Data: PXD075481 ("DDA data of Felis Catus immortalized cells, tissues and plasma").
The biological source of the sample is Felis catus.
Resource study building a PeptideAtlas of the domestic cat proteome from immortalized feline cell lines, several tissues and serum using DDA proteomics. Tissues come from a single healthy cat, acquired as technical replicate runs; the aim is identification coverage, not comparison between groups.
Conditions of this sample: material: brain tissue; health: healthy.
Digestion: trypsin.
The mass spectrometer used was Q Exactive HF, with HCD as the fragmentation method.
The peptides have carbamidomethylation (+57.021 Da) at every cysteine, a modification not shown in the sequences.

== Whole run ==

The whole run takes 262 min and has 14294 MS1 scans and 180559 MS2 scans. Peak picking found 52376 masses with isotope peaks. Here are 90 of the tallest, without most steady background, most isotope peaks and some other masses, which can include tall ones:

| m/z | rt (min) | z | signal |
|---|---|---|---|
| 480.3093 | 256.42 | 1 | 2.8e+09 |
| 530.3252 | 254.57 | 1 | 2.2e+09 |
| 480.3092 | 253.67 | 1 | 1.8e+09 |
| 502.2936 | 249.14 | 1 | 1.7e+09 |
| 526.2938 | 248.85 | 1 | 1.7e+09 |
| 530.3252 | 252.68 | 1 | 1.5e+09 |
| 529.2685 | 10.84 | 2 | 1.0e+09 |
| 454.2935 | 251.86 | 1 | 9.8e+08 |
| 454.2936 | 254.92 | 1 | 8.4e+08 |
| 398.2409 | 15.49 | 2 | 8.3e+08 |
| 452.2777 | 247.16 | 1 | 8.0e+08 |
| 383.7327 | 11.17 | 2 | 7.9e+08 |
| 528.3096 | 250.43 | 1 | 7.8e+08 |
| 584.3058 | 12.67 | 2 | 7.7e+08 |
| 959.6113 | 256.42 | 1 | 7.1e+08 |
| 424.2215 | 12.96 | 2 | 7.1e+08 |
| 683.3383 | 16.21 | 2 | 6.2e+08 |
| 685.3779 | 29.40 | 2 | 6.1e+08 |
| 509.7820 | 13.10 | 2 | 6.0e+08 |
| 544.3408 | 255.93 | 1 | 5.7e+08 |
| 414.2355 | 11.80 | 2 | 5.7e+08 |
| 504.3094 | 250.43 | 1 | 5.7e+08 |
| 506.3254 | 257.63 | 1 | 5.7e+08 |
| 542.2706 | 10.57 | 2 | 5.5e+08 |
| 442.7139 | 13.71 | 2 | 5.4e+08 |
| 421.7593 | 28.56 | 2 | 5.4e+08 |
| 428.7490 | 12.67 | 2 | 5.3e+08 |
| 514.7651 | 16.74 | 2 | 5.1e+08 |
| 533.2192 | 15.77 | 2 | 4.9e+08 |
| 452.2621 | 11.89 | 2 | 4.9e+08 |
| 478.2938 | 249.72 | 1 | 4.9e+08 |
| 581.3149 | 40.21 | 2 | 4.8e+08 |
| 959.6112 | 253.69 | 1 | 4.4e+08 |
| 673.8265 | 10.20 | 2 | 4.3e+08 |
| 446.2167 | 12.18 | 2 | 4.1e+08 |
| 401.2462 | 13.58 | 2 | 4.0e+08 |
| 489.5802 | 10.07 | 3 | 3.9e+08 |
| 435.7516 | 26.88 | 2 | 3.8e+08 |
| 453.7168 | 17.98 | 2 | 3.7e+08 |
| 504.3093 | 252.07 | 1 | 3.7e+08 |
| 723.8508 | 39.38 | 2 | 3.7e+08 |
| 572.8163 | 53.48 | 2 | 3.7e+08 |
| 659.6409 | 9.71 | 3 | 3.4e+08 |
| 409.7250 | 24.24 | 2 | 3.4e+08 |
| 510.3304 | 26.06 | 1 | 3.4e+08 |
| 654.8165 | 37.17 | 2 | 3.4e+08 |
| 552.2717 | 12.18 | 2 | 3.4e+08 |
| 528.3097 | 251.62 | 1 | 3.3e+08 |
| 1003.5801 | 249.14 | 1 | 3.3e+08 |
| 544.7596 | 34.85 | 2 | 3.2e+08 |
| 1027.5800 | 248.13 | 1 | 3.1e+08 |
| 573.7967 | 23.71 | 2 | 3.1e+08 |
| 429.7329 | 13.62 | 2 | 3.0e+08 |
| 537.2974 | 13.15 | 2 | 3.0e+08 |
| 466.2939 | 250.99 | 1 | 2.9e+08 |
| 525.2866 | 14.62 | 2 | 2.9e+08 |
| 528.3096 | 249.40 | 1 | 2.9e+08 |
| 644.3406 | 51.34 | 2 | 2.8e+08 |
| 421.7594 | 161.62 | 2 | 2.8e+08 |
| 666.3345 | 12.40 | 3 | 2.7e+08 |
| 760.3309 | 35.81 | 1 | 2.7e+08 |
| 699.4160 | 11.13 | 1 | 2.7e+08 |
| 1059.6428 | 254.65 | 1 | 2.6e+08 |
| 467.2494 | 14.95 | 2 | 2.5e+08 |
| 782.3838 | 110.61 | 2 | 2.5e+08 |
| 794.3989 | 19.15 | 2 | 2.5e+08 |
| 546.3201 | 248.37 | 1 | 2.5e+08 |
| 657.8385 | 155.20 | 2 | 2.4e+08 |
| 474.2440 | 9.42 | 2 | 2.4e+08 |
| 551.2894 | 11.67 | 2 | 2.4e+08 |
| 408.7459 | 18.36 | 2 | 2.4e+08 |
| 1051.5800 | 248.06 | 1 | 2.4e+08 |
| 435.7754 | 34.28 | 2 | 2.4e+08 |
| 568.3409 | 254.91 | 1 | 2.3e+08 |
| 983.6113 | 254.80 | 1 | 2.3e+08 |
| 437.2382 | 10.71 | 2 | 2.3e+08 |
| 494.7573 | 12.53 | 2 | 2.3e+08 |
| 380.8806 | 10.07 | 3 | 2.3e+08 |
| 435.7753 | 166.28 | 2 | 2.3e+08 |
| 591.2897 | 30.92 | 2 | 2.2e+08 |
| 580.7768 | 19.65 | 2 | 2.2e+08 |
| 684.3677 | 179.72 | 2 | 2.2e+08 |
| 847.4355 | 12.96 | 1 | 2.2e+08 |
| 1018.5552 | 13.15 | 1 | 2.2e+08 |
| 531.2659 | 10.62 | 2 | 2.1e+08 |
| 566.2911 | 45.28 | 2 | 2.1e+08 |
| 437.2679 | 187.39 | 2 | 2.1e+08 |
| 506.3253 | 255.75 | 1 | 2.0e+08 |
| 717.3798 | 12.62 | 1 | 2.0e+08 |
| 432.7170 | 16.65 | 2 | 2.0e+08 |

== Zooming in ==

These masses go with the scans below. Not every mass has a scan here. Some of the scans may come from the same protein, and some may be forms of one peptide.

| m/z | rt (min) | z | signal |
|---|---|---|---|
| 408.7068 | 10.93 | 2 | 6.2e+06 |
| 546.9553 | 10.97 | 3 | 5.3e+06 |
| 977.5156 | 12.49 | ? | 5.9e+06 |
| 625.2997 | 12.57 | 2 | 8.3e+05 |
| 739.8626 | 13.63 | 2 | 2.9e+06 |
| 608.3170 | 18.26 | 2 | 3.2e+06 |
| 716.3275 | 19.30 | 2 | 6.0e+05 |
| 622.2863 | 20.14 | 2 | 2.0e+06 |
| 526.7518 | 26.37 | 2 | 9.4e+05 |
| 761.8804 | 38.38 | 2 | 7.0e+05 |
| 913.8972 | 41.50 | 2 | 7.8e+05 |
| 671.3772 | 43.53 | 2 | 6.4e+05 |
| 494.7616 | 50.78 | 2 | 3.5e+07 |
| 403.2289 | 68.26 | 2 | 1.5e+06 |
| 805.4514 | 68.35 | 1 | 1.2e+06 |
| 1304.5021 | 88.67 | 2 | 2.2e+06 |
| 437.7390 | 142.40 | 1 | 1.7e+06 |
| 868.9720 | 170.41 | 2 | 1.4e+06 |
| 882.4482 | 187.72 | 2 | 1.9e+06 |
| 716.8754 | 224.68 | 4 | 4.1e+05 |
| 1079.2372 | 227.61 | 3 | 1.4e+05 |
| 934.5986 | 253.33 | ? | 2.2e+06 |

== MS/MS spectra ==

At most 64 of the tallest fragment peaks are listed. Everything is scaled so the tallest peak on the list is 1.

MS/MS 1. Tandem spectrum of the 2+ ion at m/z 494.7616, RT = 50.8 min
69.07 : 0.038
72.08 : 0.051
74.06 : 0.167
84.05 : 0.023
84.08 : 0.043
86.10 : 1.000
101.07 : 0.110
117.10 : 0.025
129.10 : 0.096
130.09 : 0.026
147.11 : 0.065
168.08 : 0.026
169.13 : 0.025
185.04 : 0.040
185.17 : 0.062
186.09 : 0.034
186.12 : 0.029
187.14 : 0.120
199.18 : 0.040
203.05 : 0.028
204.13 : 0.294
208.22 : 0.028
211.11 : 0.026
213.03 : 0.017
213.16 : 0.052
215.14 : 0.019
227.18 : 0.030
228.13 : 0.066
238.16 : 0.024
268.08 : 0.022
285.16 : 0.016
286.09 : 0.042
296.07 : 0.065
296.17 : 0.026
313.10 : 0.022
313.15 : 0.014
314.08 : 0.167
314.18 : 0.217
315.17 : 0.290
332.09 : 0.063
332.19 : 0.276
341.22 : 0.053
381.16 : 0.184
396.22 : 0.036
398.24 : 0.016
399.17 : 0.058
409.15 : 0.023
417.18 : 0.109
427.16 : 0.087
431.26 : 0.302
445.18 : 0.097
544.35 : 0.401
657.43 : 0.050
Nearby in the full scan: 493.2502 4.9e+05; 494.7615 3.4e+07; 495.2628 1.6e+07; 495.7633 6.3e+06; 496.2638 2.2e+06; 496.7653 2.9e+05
Plausible peptides: no confident match

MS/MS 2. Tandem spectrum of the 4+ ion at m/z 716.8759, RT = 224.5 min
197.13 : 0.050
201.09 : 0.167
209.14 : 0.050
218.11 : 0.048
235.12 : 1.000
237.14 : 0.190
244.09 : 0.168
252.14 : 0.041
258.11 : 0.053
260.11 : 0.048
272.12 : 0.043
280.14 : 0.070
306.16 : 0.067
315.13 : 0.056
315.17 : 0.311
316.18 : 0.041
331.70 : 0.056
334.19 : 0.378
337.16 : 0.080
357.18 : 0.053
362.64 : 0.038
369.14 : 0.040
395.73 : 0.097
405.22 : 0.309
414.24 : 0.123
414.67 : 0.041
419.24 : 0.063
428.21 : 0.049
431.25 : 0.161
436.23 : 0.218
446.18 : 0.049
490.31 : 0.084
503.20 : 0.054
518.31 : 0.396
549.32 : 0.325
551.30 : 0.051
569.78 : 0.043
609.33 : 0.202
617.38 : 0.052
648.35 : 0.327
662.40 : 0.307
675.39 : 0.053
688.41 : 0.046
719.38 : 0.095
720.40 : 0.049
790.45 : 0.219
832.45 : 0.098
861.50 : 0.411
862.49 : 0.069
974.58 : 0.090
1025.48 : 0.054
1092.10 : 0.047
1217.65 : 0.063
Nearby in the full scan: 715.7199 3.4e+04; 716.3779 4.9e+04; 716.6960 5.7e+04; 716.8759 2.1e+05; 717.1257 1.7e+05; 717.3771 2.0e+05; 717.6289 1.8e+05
Plausible peptides:
* AAHGVLLQALNEMQADAEAVLAPHVPAQ [almost certain]
Assignments: 197.13 internal VP, 201.09 y(2)-NH3, 209.14 internal HV-CO, 218.11 y(2), 235.12 internal PH, 237.14 internal HV, 244.09 internal NE, 252.14 a(3), 258.11 internal ADA, 260.11 internal MQ, 272.12 internal AEA, 280.14 b(3), 306.16 internal APH, 315.13 internal QAD, 315.17 y(3), 331.70 b(7)^2, 334.19 internal PHV, 337.16 b(4), 357.18 internal LNE, 395.73 b(8)^2, 405.22 internal APHV, 414.24 y(4), 419.24 internal LAPH, 428.21 internal ALNE, 431.25 b(9)^2, 436.23 b(5), 549.32 b(6), 609.33 b(12)^2, 648.35 y(6), 662.40 b(7), 719.38 y(7), 790.45 b(8), 861.50 b(9), 974.58 b(10), 1217.65 b(12)

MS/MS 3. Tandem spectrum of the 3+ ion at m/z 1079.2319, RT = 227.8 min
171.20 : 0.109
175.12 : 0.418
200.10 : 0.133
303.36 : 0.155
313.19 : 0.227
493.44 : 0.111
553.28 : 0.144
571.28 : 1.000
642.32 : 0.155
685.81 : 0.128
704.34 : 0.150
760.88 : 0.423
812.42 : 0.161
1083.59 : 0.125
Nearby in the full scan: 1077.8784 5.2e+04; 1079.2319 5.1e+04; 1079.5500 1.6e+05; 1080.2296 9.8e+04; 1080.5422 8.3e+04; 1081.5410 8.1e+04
Plausible peptides:
* IPAGQVSHQLGSVMDLFTTGLSLAGLAPPSDR [about even]
Assignments: 175.12 y(1), 313.19 internal AGLA, 553.28 y(5)-H2O, 571.28 y(5), 642.32 y(6), 760.88 b(15)^2, 812.42 y(8), 1083.59 y(11)

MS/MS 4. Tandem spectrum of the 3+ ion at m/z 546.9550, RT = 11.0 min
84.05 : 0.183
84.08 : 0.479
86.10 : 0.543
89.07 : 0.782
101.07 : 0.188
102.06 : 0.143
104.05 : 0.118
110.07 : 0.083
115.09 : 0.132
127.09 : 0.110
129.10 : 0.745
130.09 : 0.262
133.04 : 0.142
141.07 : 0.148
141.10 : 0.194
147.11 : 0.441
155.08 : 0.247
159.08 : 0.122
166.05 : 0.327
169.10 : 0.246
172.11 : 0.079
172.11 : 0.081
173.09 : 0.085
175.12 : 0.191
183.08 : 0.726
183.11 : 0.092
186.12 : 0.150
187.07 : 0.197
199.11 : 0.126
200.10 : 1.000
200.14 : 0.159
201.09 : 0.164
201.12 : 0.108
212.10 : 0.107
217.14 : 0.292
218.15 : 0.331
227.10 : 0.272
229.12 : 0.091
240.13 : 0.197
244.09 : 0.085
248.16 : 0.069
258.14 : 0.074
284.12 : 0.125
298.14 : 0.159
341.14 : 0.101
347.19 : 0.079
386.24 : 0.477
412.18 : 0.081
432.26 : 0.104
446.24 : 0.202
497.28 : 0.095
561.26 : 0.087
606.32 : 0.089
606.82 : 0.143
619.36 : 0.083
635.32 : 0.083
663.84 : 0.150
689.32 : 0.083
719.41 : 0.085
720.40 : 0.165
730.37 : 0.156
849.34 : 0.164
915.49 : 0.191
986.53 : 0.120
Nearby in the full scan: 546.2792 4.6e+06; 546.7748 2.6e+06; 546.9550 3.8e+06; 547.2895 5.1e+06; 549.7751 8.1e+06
Plausible peptides:
* AQLGGPEAGKSEQPAAK [almost certain]
Assignments: 84.05 E-H2O immonium, 84.08 K-NH3 immonium, 86.10 L/I immonium, 101.07 Q immonium, 102.06 E immonium, 129.10 y(1)-H2O, 130.09 y(1)-NH3, 147.11 y(1), 172.11 a(2), 183.08 b(2)-NH3, 200.10 b(2), 201.12 y(2)-NH3, 212.10 internal GGP, 218.15 y(2), 240.13 internal PAA, 298.14 internal PEA, 341.14 internal GGPE, 386.24 y(4), 446.24 b(10)-H2O^2, 497.28 y(5)-NH3, 606.82 y(12)^2, 635.32 y(13)^2, 663.84 y(14)^2, 730.37 y(7), 915.49 y(9), 986.53 y(10)

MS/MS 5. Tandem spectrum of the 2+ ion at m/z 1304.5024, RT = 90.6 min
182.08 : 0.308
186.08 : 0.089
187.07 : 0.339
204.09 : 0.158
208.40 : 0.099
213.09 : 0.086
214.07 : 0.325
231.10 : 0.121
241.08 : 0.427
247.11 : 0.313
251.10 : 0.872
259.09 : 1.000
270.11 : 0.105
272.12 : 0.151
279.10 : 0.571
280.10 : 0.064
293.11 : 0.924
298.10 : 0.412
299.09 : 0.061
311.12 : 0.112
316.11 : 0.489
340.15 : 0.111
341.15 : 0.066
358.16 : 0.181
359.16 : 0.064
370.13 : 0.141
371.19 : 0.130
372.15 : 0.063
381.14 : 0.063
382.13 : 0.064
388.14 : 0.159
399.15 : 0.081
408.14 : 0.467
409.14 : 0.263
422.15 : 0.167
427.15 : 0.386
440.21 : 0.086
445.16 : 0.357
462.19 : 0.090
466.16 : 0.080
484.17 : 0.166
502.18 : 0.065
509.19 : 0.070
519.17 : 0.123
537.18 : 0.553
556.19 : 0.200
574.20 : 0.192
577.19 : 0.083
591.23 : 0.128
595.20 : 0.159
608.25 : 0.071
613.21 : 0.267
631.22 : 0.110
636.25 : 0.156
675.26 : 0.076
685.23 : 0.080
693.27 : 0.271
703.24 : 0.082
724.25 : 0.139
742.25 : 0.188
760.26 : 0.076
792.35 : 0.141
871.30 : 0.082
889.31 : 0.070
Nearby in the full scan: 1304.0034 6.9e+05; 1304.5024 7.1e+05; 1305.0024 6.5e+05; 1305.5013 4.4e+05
Plausible peptides: no reliable match

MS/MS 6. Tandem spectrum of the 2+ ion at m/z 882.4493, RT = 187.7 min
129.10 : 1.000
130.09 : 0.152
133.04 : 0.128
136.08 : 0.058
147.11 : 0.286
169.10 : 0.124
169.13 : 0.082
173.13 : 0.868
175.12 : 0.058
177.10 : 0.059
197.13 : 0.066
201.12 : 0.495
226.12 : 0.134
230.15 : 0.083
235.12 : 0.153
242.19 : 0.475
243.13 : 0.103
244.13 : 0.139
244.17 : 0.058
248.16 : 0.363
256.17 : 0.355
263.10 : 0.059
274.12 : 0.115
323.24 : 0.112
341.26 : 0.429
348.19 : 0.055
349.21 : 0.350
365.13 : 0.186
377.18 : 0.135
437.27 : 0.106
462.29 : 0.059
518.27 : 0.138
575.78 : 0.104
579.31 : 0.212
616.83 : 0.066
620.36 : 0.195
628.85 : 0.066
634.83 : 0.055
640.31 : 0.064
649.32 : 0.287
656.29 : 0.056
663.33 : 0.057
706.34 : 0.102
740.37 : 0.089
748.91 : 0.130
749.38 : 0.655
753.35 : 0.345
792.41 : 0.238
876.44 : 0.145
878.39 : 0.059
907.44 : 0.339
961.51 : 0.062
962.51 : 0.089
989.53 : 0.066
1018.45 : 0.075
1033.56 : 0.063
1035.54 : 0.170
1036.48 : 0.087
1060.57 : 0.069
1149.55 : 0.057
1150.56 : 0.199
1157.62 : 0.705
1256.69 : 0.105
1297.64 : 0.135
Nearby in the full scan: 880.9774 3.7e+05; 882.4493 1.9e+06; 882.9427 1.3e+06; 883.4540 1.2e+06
Plausible peptides: unknown

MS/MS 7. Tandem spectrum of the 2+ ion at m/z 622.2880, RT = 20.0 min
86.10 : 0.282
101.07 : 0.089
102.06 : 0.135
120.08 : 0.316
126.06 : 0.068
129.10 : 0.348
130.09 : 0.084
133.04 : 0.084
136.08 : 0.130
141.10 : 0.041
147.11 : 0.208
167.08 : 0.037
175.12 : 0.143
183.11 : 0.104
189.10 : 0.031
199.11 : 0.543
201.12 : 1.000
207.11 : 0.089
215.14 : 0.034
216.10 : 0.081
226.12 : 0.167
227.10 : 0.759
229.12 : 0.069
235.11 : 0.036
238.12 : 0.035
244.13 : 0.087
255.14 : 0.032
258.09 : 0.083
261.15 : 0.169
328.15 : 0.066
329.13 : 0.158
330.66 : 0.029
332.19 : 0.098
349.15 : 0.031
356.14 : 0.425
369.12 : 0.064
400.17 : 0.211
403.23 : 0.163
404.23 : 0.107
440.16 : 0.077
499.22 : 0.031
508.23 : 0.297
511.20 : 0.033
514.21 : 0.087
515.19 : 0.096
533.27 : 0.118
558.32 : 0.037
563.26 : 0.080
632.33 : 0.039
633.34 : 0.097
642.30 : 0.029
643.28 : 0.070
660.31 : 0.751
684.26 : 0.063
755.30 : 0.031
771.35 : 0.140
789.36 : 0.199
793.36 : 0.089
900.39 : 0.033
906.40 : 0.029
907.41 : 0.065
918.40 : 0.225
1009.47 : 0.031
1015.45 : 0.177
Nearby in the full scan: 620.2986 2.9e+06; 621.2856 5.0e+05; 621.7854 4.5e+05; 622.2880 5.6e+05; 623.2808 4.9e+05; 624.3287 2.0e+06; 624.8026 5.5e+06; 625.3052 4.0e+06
Plausible peptides:
* DLPEEPCAANK [almost certain]
Assignments: 86.10 L/I immonium, 102.06 E immonium, 129.10 y(1)-H2O, 130.09 y(1)-NH3, 133.04 C(cam) immonium, 147.11 y(1), 199.11 internal PE-CO, 201.12 a(2), 227.10 internal PE, 229.12 b(2), 244.13 y(2)-NH3, 258.09 internal PC, 261.15 y(2), 329.13 internal PCA, 330.66 y(6)^2, 332.19 y(3), 356.14 internal PEE, 400.17 internal PCAA, 403.23 y(4), 499.22 y(9)-H2O^2, 508.23 y(9)^2, 514.21 internal PCAAN, 563.26 y(5), 643.28 y(6)-NH3, 660.31 y(6), 684.26 internal PEEPCA, 771.35 y(7)-H2O, 789.36 y(7), 900.39 y(8)-H2O, 918.40 y(8), 1015.45 y(9)

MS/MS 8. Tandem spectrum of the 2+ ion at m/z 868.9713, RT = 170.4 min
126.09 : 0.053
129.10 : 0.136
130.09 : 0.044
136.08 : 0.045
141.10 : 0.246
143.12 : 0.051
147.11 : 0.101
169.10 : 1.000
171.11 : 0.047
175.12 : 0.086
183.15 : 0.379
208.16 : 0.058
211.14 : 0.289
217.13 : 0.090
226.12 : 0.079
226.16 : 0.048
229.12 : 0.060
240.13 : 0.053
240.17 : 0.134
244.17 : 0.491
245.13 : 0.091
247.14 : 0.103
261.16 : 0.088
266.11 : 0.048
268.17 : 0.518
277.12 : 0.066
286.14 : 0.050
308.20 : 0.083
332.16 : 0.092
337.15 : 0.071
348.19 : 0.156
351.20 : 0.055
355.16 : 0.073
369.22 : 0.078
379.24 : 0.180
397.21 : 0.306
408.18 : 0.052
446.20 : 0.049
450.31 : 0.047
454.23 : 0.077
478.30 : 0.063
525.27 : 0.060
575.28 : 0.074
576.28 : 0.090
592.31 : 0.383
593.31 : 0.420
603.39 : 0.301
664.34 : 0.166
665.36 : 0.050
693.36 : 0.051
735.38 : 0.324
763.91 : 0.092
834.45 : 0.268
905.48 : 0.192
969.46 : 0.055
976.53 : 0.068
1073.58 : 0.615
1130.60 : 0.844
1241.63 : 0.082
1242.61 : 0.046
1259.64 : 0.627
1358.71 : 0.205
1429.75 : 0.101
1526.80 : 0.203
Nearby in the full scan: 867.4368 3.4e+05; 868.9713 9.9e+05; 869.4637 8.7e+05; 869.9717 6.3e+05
Plausible peptides:
* PLPAVEGPAAVAAPAYSR [almost certain]
Assignments: 136.08 Y immonium, 141.10 internal PA-CO, 143.12 internal AV-CO, 169.10 internal PA, 171.11 internal AV, 175.12 y(1), 183.15 a(2), 211.14 b(2), 226.12 internal GPA, 229.12 internal VE, 240.13 internal PAA, 268.17 internal PAV, 286.14 internal VEG, 308.20 b(3), 332.16 internal PAY, 355.16 internal EGPA, 379.24 b(4), 397.21 internal PAVE, 450.31 a(5), 454.23 internal PAVEG, 478.30 b(5), 576.28 y(5)-NH3, 593.31 y(5), 664.34 y(6), 735.38 y(7), 763.91 y(16)^2, 834.45 y(8), 905.48 y(9), 976.53 y(10), 1073.58 y(11), 1130.60 y(12), 1241.63 y(13)-H2O, 1242.61 y(13)-NH3, 1259.64 y(13), 1358.71 y(14), 1429.75 y(15), 1526.80 y(16)

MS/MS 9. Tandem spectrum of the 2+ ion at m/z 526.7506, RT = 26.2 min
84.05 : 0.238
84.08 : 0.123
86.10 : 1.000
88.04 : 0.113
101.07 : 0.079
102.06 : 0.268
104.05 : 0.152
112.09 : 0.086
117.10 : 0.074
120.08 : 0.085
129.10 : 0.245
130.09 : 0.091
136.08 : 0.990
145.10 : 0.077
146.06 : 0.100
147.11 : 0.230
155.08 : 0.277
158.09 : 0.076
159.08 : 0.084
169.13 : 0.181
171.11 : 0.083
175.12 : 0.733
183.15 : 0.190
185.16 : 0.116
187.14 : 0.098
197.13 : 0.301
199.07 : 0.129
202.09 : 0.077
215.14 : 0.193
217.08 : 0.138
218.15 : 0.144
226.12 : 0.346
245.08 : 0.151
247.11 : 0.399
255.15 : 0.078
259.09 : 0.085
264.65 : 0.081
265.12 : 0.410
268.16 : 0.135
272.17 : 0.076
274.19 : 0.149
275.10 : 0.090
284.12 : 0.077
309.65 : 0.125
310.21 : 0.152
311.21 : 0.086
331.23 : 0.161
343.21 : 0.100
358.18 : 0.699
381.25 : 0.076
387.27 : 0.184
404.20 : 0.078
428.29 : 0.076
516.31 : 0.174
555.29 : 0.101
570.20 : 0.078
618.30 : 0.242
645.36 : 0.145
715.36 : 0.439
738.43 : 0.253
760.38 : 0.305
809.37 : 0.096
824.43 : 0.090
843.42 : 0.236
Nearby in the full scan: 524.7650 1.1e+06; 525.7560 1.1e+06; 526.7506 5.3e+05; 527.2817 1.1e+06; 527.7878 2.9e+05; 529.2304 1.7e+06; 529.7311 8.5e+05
Plausible peptides:
* EYDEEIVR [almost certain]
Assignments: 84.05 E-H2O immonium, 86.10 L/I immonium, 88.04 D immonium, 102.06 a(1), 112.09 R-NH3 immonium, 136.08 Y immonium, 158.09 y(1)-NH3, 175.12 y(1), 265.12 a(2), 274.19 y(2), 275.10 b(2)-H2O, 387.27 y(3), 516.31 y(4), 645.36 y(5), 760.38 y(6)
Probably mixed in: IPGAPPASMGR/2 at m/z 527.28, with 268.16 b(3), 618.30 y(6), 715.36 y(7), 843.42 y(9)

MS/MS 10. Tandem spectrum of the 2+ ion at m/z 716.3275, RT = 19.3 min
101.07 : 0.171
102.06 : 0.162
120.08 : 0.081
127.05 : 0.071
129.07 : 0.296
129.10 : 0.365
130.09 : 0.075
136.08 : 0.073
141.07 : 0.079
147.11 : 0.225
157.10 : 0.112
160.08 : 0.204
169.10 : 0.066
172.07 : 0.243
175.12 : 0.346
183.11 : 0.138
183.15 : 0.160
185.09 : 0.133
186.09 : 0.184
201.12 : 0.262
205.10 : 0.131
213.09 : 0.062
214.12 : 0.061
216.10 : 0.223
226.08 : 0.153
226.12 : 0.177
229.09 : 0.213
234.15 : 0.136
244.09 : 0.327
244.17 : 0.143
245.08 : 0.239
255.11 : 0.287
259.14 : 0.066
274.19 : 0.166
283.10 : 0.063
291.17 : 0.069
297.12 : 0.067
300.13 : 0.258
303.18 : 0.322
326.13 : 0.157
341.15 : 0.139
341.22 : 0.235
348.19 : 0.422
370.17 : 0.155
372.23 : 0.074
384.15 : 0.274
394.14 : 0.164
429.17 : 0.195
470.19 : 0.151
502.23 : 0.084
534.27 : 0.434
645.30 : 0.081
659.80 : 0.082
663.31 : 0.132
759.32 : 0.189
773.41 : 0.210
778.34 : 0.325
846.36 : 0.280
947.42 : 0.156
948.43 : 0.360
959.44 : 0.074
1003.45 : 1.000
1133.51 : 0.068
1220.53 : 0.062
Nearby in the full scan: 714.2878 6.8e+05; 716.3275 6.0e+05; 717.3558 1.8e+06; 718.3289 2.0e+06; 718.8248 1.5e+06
Plausible peptides:
* AGGNEPQDEWGGSK [highly likely]
Assignments: 101.07 a(2), 102.06 E immonium, 129.07 b(2), 129.10 y(1)-H2O, 130.09 y(1)-NH3, 147.11 y(1), 186.09 b(3), 229.09 internal GGN, 234.15 y(2), 283.10 b(4)-NH3, 291.17 y(3), 300.13 b(4), 341.15 internal NEP, 348.19 y(4), 429.17 b(5), 470.19 internal EPQD, 502.23 y(9)^2, 534.27 y(5), 645.30 y(6)-H2O, 663.31 y(6), 778.34 y(7), 1003.45 y(9)

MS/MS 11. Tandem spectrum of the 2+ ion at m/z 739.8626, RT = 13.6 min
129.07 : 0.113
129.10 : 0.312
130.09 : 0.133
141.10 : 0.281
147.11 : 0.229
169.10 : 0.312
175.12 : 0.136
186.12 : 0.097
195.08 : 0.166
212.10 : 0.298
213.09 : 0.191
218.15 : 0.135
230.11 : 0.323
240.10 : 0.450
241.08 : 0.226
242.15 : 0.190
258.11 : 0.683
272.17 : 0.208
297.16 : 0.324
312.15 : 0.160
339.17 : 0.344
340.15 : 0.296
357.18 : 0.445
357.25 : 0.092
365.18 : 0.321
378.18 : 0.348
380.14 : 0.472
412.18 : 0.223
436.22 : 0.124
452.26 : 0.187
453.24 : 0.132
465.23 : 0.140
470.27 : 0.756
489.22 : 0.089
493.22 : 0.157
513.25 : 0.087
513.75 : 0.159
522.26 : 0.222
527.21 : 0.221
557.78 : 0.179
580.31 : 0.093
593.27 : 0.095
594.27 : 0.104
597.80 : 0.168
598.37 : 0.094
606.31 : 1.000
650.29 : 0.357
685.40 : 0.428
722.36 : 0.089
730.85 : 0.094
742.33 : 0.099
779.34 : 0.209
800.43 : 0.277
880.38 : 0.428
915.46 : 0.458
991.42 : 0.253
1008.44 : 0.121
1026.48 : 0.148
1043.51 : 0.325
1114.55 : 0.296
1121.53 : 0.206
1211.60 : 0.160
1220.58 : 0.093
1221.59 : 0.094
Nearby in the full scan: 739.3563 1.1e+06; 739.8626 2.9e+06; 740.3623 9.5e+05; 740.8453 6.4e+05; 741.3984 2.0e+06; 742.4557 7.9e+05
Plausible peptides:
* (pyro)-QGVPAQDDSKPTPR [almost certain]
Assignments: 175.12 y(1), 272.17 y(2), 297.16 internal PAQ, 365.18 b(4), 412.18 internal PAQD, 436.22 b(5), 453.24 y(4)-NH3, 470.27 y(4), 513.25 y(9)-H2O^2, 513.75 y(9)-NH3^2, 522.26 y(9)^2, 527.21 internal PAQDD, 557.78 y(10)^2, 597.80 y(11)-NH3^2, 598.37 y(5), 606.31 y(11)^2, 685.40 y(6), 800.43 y(7), 915.46 y(8), 1026.48 y(9)-NH3, 1043.51 y(9), 1114.55 y(10), 1211.60 y(11)
Probably mixed in: QEVLQTEGSQCAK/2 at m/z 739.35, with 147.11 y(1), 218.15 y(2), 258.11 b(2), 357.18 b(3), 378.18 y(3), 593.27 y(5), 650.29 y(6), 779.34 y(7), 880.38 y(8), 1008.44 y(9), 1121.53 y(10)

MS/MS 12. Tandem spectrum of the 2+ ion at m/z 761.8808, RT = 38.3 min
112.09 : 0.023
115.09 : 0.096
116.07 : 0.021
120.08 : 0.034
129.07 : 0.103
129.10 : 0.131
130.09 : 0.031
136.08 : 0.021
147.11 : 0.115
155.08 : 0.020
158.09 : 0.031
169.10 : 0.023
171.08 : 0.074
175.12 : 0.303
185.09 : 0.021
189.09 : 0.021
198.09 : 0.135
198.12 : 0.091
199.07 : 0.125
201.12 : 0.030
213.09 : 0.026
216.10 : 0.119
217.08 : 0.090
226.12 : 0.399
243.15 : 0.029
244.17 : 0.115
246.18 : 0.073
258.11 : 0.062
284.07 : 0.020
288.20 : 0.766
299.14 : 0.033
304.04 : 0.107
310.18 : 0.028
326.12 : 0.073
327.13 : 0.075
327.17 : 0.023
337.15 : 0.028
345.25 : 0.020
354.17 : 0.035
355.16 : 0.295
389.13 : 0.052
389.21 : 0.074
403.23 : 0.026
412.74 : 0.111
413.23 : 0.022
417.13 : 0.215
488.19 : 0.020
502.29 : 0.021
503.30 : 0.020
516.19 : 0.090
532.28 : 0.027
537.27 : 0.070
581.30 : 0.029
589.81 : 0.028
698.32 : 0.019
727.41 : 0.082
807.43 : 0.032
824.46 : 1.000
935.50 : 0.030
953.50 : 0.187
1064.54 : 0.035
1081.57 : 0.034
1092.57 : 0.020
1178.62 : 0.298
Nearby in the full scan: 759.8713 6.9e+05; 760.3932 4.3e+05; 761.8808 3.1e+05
Plausible peptides:
* GASEPQEPPVQDLR [almost certain]
Assignments: 112.09 R-NH3 immonium, 129.07 b(2), 158.09 y(1)-NH3, 175.12 y(1), 189.09 internal SE-CO, 198.09 b(3)-H2O, 198.12 internal PQ-CO, 199.07 internal SE-H2O, 216.10 b(3), 217.08 internal SE, 226.12 internal PQ, 258.11 internal QE, 288.20 y(2), 327.13 b(4)-H2O, 337.15 internal EPQ-H2O, 355.16 internal EPQ, 403.23 y(3), 412.74 y(7)^2, 532.28 y(9)-H2O^2, 537.27 internal PPVQD, 581.30 y(10)-NH3^2, 589.81 y(10)^2, 727.41 y(6), 807.43 y(7)-NH3, 824.46 y(7), 935.50 y(8)-H2O, 953.50 y(8), 1064.54 y(9)-NH3, 1081.57 y(9), 1178.62 y(10)

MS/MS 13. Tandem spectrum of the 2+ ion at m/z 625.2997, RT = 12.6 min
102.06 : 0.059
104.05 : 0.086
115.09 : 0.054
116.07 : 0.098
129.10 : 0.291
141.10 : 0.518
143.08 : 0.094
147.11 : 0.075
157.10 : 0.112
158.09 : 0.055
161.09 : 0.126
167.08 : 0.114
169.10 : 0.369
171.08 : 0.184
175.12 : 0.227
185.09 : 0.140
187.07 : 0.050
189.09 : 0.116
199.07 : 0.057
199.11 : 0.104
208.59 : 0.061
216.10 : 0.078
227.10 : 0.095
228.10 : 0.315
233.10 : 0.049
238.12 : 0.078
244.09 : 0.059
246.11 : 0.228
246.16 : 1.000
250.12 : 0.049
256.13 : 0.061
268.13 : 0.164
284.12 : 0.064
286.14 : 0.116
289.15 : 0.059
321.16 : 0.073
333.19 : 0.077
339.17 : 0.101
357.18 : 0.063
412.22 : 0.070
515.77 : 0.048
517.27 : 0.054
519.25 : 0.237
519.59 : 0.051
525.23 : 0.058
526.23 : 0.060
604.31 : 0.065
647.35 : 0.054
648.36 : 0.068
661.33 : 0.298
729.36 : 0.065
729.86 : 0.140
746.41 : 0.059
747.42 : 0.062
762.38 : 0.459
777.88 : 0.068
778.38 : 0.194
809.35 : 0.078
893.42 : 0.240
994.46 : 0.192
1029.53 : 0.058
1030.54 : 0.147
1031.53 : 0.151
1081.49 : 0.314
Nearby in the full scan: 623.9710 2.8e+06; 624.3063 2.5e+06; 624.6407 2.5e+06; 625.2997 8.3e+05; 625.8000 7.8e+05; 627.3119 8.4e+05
Plausible peptides:
* APSTMTGSGVDAR [almost certain]
Assignments: 104.05 M immonium, 129.10 internal GV-CO, 141.10 a(2), 157.10 internal GV, 158.09 y(1)-NH3, 167.08 internal PS-H2O, 169.10 b(2), 175.12 y(1), 185.09 internal PS, 187.07 internal DA, 233.10 internal TM, 238.12 b(3)-H2O, 246.16 y(2), 256.13 b(3), 268.13 internal PST-H2O, 286.14 internal PST, 339.17 b(4)-H2O, 357.18 b(4), 517.27 y(5), 604.31 y(6), 661.33 y(7), 762.38 y(8), 893.42 y(9), 994.46 y(10), 1081.49 y(11)
Probably mixed in: TSGAPPESNPADVKGEGTR/3 at m/z 623.97, with 189.09 b(2), 333.19 y(3), 519.25 y(5), 647.35 y(6), 746.41 y(7), 1029.53 y(10)

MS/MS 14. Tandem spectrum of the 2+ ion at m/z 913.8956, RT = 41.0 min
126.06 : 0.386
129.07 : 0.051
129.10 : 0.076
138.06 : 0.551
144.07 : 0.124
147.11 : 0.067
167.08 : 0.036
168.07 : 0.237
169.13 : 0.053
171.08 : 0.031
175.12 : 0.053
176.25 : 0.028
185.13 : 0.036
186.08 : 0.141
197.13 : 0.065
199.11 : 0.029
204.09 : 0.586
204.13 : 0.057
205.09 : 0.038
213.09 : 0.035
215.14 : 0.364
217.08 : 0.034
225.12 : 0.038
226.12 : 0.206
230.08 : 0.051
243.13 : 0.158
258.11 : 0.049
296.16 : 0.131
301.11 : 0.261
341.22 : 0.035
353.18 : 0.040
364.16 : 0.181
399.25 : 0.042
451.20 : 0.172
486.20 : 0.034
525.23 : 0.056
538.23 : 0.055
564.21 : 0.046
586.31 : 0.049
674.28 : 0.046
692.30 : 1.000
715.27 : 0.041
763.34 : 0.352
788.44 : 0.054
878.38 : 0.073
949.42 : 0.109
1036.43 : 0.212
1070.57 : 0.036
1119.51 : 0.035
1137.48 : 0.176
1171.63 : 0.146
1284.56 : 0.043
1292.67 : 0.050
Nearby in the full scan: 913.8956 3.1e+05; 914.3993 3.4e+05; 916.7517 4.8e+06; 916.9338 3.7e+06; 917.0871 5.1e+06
Plausible peptides:
* ELAGGDFTSADAPGSSCGK [almost certain]
Assignments: 129.07 internal AG, 129.10 y(1)-H2O, 147.11 y(1), 185.13 internal LA, 204.13 y(2), 215.14 a(2), 225.12 b(2)-H2O, 226.12 internal APG, 230.08 internal GGD, 243.13 b(2), 258.11 internal ADA, 296.16 b(3)-H2O, 301.11 internal AGGD, 353.18 b(4)-H2O, 364.16 y(3), 451.20 y(4), 525.23 b(6)-H2O, 538.23 y(5), 674.28 y(7)-H2O, 692.30 y(7), 763.34 y(8), 878.38 b(9), 949.42 b(10), 1036.43 y(11), 1137.48 y(12), 1284.56 y(13)

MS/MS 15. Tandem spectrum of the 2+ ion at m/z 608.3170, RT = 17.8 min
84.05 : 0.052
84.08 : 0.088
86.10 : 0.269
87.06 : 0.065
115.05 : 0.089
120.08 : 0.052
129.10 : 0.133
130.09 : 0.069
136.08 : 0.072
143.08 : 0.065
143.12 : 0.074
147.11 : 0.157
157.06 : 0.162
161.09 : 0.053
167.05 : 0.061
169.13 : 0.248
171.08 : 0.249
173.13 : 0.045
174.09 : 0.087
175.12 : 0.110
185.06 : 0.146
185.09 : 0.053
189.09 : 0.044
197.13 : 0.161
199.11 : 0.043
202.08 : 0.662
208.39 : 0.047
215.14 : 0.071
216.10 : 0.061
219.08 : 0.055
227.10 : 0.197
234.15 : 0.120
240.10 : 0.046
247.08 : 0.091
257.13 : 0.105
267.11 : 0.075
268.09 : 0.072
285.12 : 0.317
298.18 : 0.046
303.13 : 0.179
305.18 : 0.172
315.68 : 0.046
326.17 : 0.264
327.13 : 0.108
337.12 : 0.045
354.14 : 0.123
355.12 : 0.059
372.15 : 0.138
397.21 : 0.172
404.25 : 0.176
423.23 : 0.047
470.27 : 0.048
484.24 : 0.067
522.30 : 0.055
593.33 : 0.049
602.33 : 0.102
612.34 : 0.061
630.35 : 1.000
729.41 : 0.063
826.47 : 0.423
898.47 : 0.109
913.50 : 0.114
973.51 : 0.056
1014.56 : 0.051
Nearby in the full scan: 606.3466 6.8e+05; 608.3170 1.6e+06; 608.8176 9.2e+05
Plausible peptides:
* SNTSPVPEVASK [almost certain]
Assignments: 84.05 E-H2O immonium, 84.08 K-NH3 immonium, 87.06 N immonium, 129.10 y(1)-H2O, 130.09 y(1)-NH3, 147.11 y(1), 161.09 internal TS-CO, 169.13 internal PV-CO, 171.08 internal TS-H2O, 174.09 a(2), 185.06 b(2)-NH3, 185.09 internal SP, 189.09 internal TS, 197.13 internal PV, 199.11 internal PE-CO, 202.08 b(2), 216.10 internal NT, 227.10 internal PE, 234.15 y(2), 285.12 b(3)-H2O, 303.13 b(3), 305.18 y(3), 315.68 y(6)^2, 326.17 internal VPE, 372.15 b(4)-H2O, 397.21 internal PEVA, 404.25 y(4), 484.24 internal PEVAS, 522.30 internal PVPEV, 593.33 internal PVPEVA, 612.34 y(6)-H2O, 630.35 y(6), 729.41 y(7), 826.47 y(8), 913.50 y(9), 1014.56 y(10)

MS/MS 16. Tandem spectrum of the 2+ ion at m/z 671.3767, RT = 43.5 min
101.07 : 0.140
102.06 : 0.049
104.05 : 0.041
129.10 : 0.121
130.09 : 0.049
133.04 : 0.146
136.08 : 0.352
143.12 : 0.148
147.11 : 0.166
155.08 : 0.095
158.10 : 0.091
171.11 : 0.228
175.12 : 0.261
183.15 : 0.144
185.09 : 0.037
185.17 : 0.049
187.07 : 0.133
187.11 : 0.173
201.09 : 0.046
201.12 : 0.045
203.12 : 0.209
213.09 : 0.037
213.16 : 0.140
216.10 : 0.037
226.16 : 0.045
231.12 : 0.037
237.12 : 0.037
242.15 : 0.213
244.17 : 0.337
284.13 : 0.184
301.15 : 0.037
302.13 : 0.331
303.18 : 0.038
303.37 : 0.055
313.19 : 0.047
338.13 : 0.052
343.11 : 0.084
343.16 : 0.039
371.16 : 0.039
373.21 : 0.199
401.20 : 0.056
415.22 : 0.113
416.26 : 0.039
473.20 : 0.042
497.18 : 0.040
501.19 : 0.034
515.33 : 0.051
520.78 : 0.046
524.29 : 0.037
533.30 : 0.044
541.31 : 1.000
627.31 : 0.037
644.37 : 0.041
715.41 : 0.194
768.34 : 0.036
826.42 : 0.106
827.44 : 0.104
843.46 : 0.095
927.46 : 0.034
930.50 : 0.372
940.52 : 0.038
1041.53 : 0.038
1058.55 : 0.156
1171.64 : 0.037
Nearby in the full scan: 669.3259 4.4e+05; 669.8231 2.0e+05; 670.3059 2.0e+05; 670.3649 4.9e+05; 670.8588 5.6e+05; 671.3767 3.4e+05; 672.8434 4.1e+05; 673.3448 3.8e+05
Plausible peptides:
* VALQSQAEVLQR [almost certain]
Assignments: 101.07 Q immonium, 102.06 E immonium, 143.12 a(2), 171.11 b(2), 175.12 y(1), 303.18 y(2), 313.19 internal ALQ, 416.26 y(3), 515.33 y(4), 520.78 y(9)-H2O^2, 644.37 y(5), 715.41 y(6), 827.44 b(8), 843.46 y(7), 930.50 y(8), 1041.53 y(9)-NH3, 1058.55 y(9), 1171.64 y(10)

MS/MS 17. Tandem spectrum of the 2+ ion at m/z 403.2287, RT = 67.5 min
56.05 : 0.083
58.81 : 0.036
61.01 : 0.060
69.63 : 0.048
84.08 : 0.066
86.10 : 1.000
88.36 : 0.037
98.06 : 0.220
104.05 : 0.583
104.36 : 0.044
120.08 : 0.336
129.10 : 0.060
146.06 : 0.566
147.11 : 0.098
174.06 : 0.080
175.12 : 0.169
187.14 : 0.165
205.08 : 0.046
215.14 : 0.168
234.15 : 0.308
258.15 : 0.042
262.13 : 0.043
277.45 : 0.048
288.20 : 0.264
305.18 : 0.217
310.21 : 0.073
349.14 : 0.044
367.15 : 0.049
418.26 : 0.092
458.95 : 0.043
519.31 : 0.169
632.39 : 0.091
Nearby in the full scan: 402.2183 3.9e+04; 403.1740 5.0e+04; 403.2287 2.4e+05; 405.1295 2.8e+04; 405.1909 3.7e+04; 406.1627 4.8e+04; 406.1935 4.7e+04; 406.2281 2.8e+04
Plausible peptides:
* (ac)-MLTLASK [almost certain]
Assignments: 84.08 K-NH3 immonium, 86.10 L/I immonium, 104.05 M immonium, 129.10 y(1)-H2O, 146.06 a(1), 147.11 y(1), 174.06 b(1), 187.14 internal LT-CO, 215.14 internal LT, 234.15 y(2), 305.18 y(3), 418.26 y(4), 519.31 y(5), 632.39 y(6)

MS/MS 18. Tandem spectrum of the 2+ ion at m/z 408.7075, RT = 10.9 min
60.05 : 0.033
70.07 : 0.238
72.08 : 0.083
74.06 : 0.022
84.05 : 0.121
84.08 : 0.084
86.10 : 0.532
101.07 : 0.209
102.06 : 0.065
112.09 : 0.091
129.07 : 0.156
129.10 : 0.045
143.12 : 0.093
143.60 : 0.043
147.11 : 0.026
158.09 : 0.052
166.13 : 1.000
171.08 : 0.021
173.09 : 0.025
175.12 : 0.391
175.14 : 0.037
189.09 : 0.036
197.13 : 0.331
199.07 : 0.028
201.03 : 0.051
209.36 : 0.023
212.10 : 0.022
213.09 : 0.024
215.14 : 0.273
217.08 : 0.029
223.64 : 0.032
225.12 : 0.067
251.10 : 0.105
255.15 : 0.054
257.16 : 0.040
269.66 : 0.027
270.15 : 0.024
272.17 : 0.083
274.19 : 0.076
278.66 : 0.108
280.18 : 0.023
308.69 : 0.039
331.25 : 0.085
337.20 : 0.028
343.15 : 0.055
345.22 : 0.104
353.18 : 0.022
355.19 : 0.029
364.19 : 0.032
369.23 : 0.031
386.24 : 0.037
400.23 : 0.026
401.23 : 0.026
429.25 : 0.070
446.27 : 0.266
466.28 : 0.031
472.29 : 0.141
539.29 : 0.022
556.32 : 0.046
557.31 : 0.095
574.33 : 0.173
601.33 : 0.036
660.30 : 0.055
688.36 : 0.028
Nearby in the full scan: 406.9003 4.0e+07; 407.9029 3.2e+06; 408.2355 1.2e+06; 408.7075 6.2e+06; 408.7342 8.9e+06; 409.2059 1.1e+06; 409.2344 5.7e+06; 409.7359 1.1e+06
Plausible peptides:
* AGSESLPR [highly likely]
Assignments: 60.05 S immonium, 70.07 P immonium, 84.05 E-H2O immonium, 86.10 L/I immonium, 101.07 a(2), 102.06 E immonium, 112.09 R-NH3 immonium, 129.07 b(2), 158.09 y(1)-NH3, 175.12 y(1), 255.15 y(2)-NH3, 272.17 y(2), 364.19 y(7)-H2O^2, 472.29 y(4), 601.33 y(5), 688.36 y(6)

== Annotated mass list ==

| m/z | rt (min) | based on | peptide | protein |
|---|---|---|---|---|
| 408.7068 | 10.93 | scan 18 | AGSESLPR | IRGQ |
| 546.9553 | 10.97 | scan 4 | AQLGGPEAGKSEQPAAK | HSPB1 |
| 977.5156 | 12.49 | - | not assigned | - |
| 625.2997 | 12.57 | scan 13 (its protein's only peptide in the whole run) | APSTMTGSGVDAR | Autophagy-related protein 9 (A0ABI8A092) (rests on one peptide) |
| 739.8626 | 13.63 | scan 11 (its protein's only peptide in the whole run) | (pyro)-QGVPAQDDSKPTPR | AASDHPPT (rests on one peptide) |
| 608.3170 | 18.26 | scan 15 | SNTSPVPEVASK | PPP1R9A |
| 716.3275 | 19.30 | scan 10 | AGGNEPQDEWGGSK | PPP1R9A |
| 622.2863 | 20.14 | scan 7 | DLPEEPCAANK | PPP1R9A |
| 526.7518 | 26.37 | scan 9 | EYDEEIVR | NADK2 |
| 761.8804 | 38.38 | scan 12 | GASEPQEPPVQDLR | BCAR1 |
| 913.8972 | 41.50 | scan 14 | ELAGGDFTSADAPGSSCGK | PPP1R9A |
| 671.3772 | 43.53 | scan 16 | VALQSQAEVLQR | IRGQ |
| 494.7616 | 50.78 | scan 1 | not assigned | - |
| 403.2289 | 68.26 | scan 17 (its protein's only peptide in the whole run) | (ac)-MLTLASK | UBE2F (rests on one peptide) |
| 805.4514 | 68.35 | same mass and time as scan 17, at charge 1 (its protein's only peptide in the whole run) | (ac)-MLTLASK | UBE2F (rests on one peptide) |
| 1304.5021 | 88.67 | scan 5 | not assigned | - |
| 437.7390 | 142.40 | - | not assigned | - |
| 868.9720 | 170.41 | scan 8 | PLPAVEGPAAVAAPAYSR | HSPB1 |
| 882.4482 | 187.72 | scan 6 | not assigned | - |
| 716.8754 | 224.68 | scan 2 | AAHGVLLQALNEMQADAEAVLAPHVPAQ | IRGQ |
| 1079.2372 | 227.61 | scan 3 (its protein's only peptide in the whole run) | IPAGQVSHQLGSVMDLFTTGLSLAGLAPPSDR (uncertain) | GALNS, if the peptide is right (rests on one peptide) |
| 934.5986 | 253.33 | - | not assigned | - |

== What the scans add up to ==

- Scans 2, 16 and 18: 3 peptides of IRG-type G domain-containing protein (IRGQ, A0ABI7YYL5). These scans cover residues 166-177, 394-401 and 602-629 of its 629 residues.
- Scans 4 and 8: 2 peptides of Heat shock protein beta-1 (HSPB1, M3WWP2). These scans cover residues 58-75 and 189-205 of its 205 residues.
- Scans 7, 10, 14 and 15: 4 peptides of Protein phosphatase 1 regulatory subunit 9A (PPP1R9A, A0ABI7WBC6). These scans cover residues 166-179, 273-284, 318-328 and 362-380 of its 1360 residues.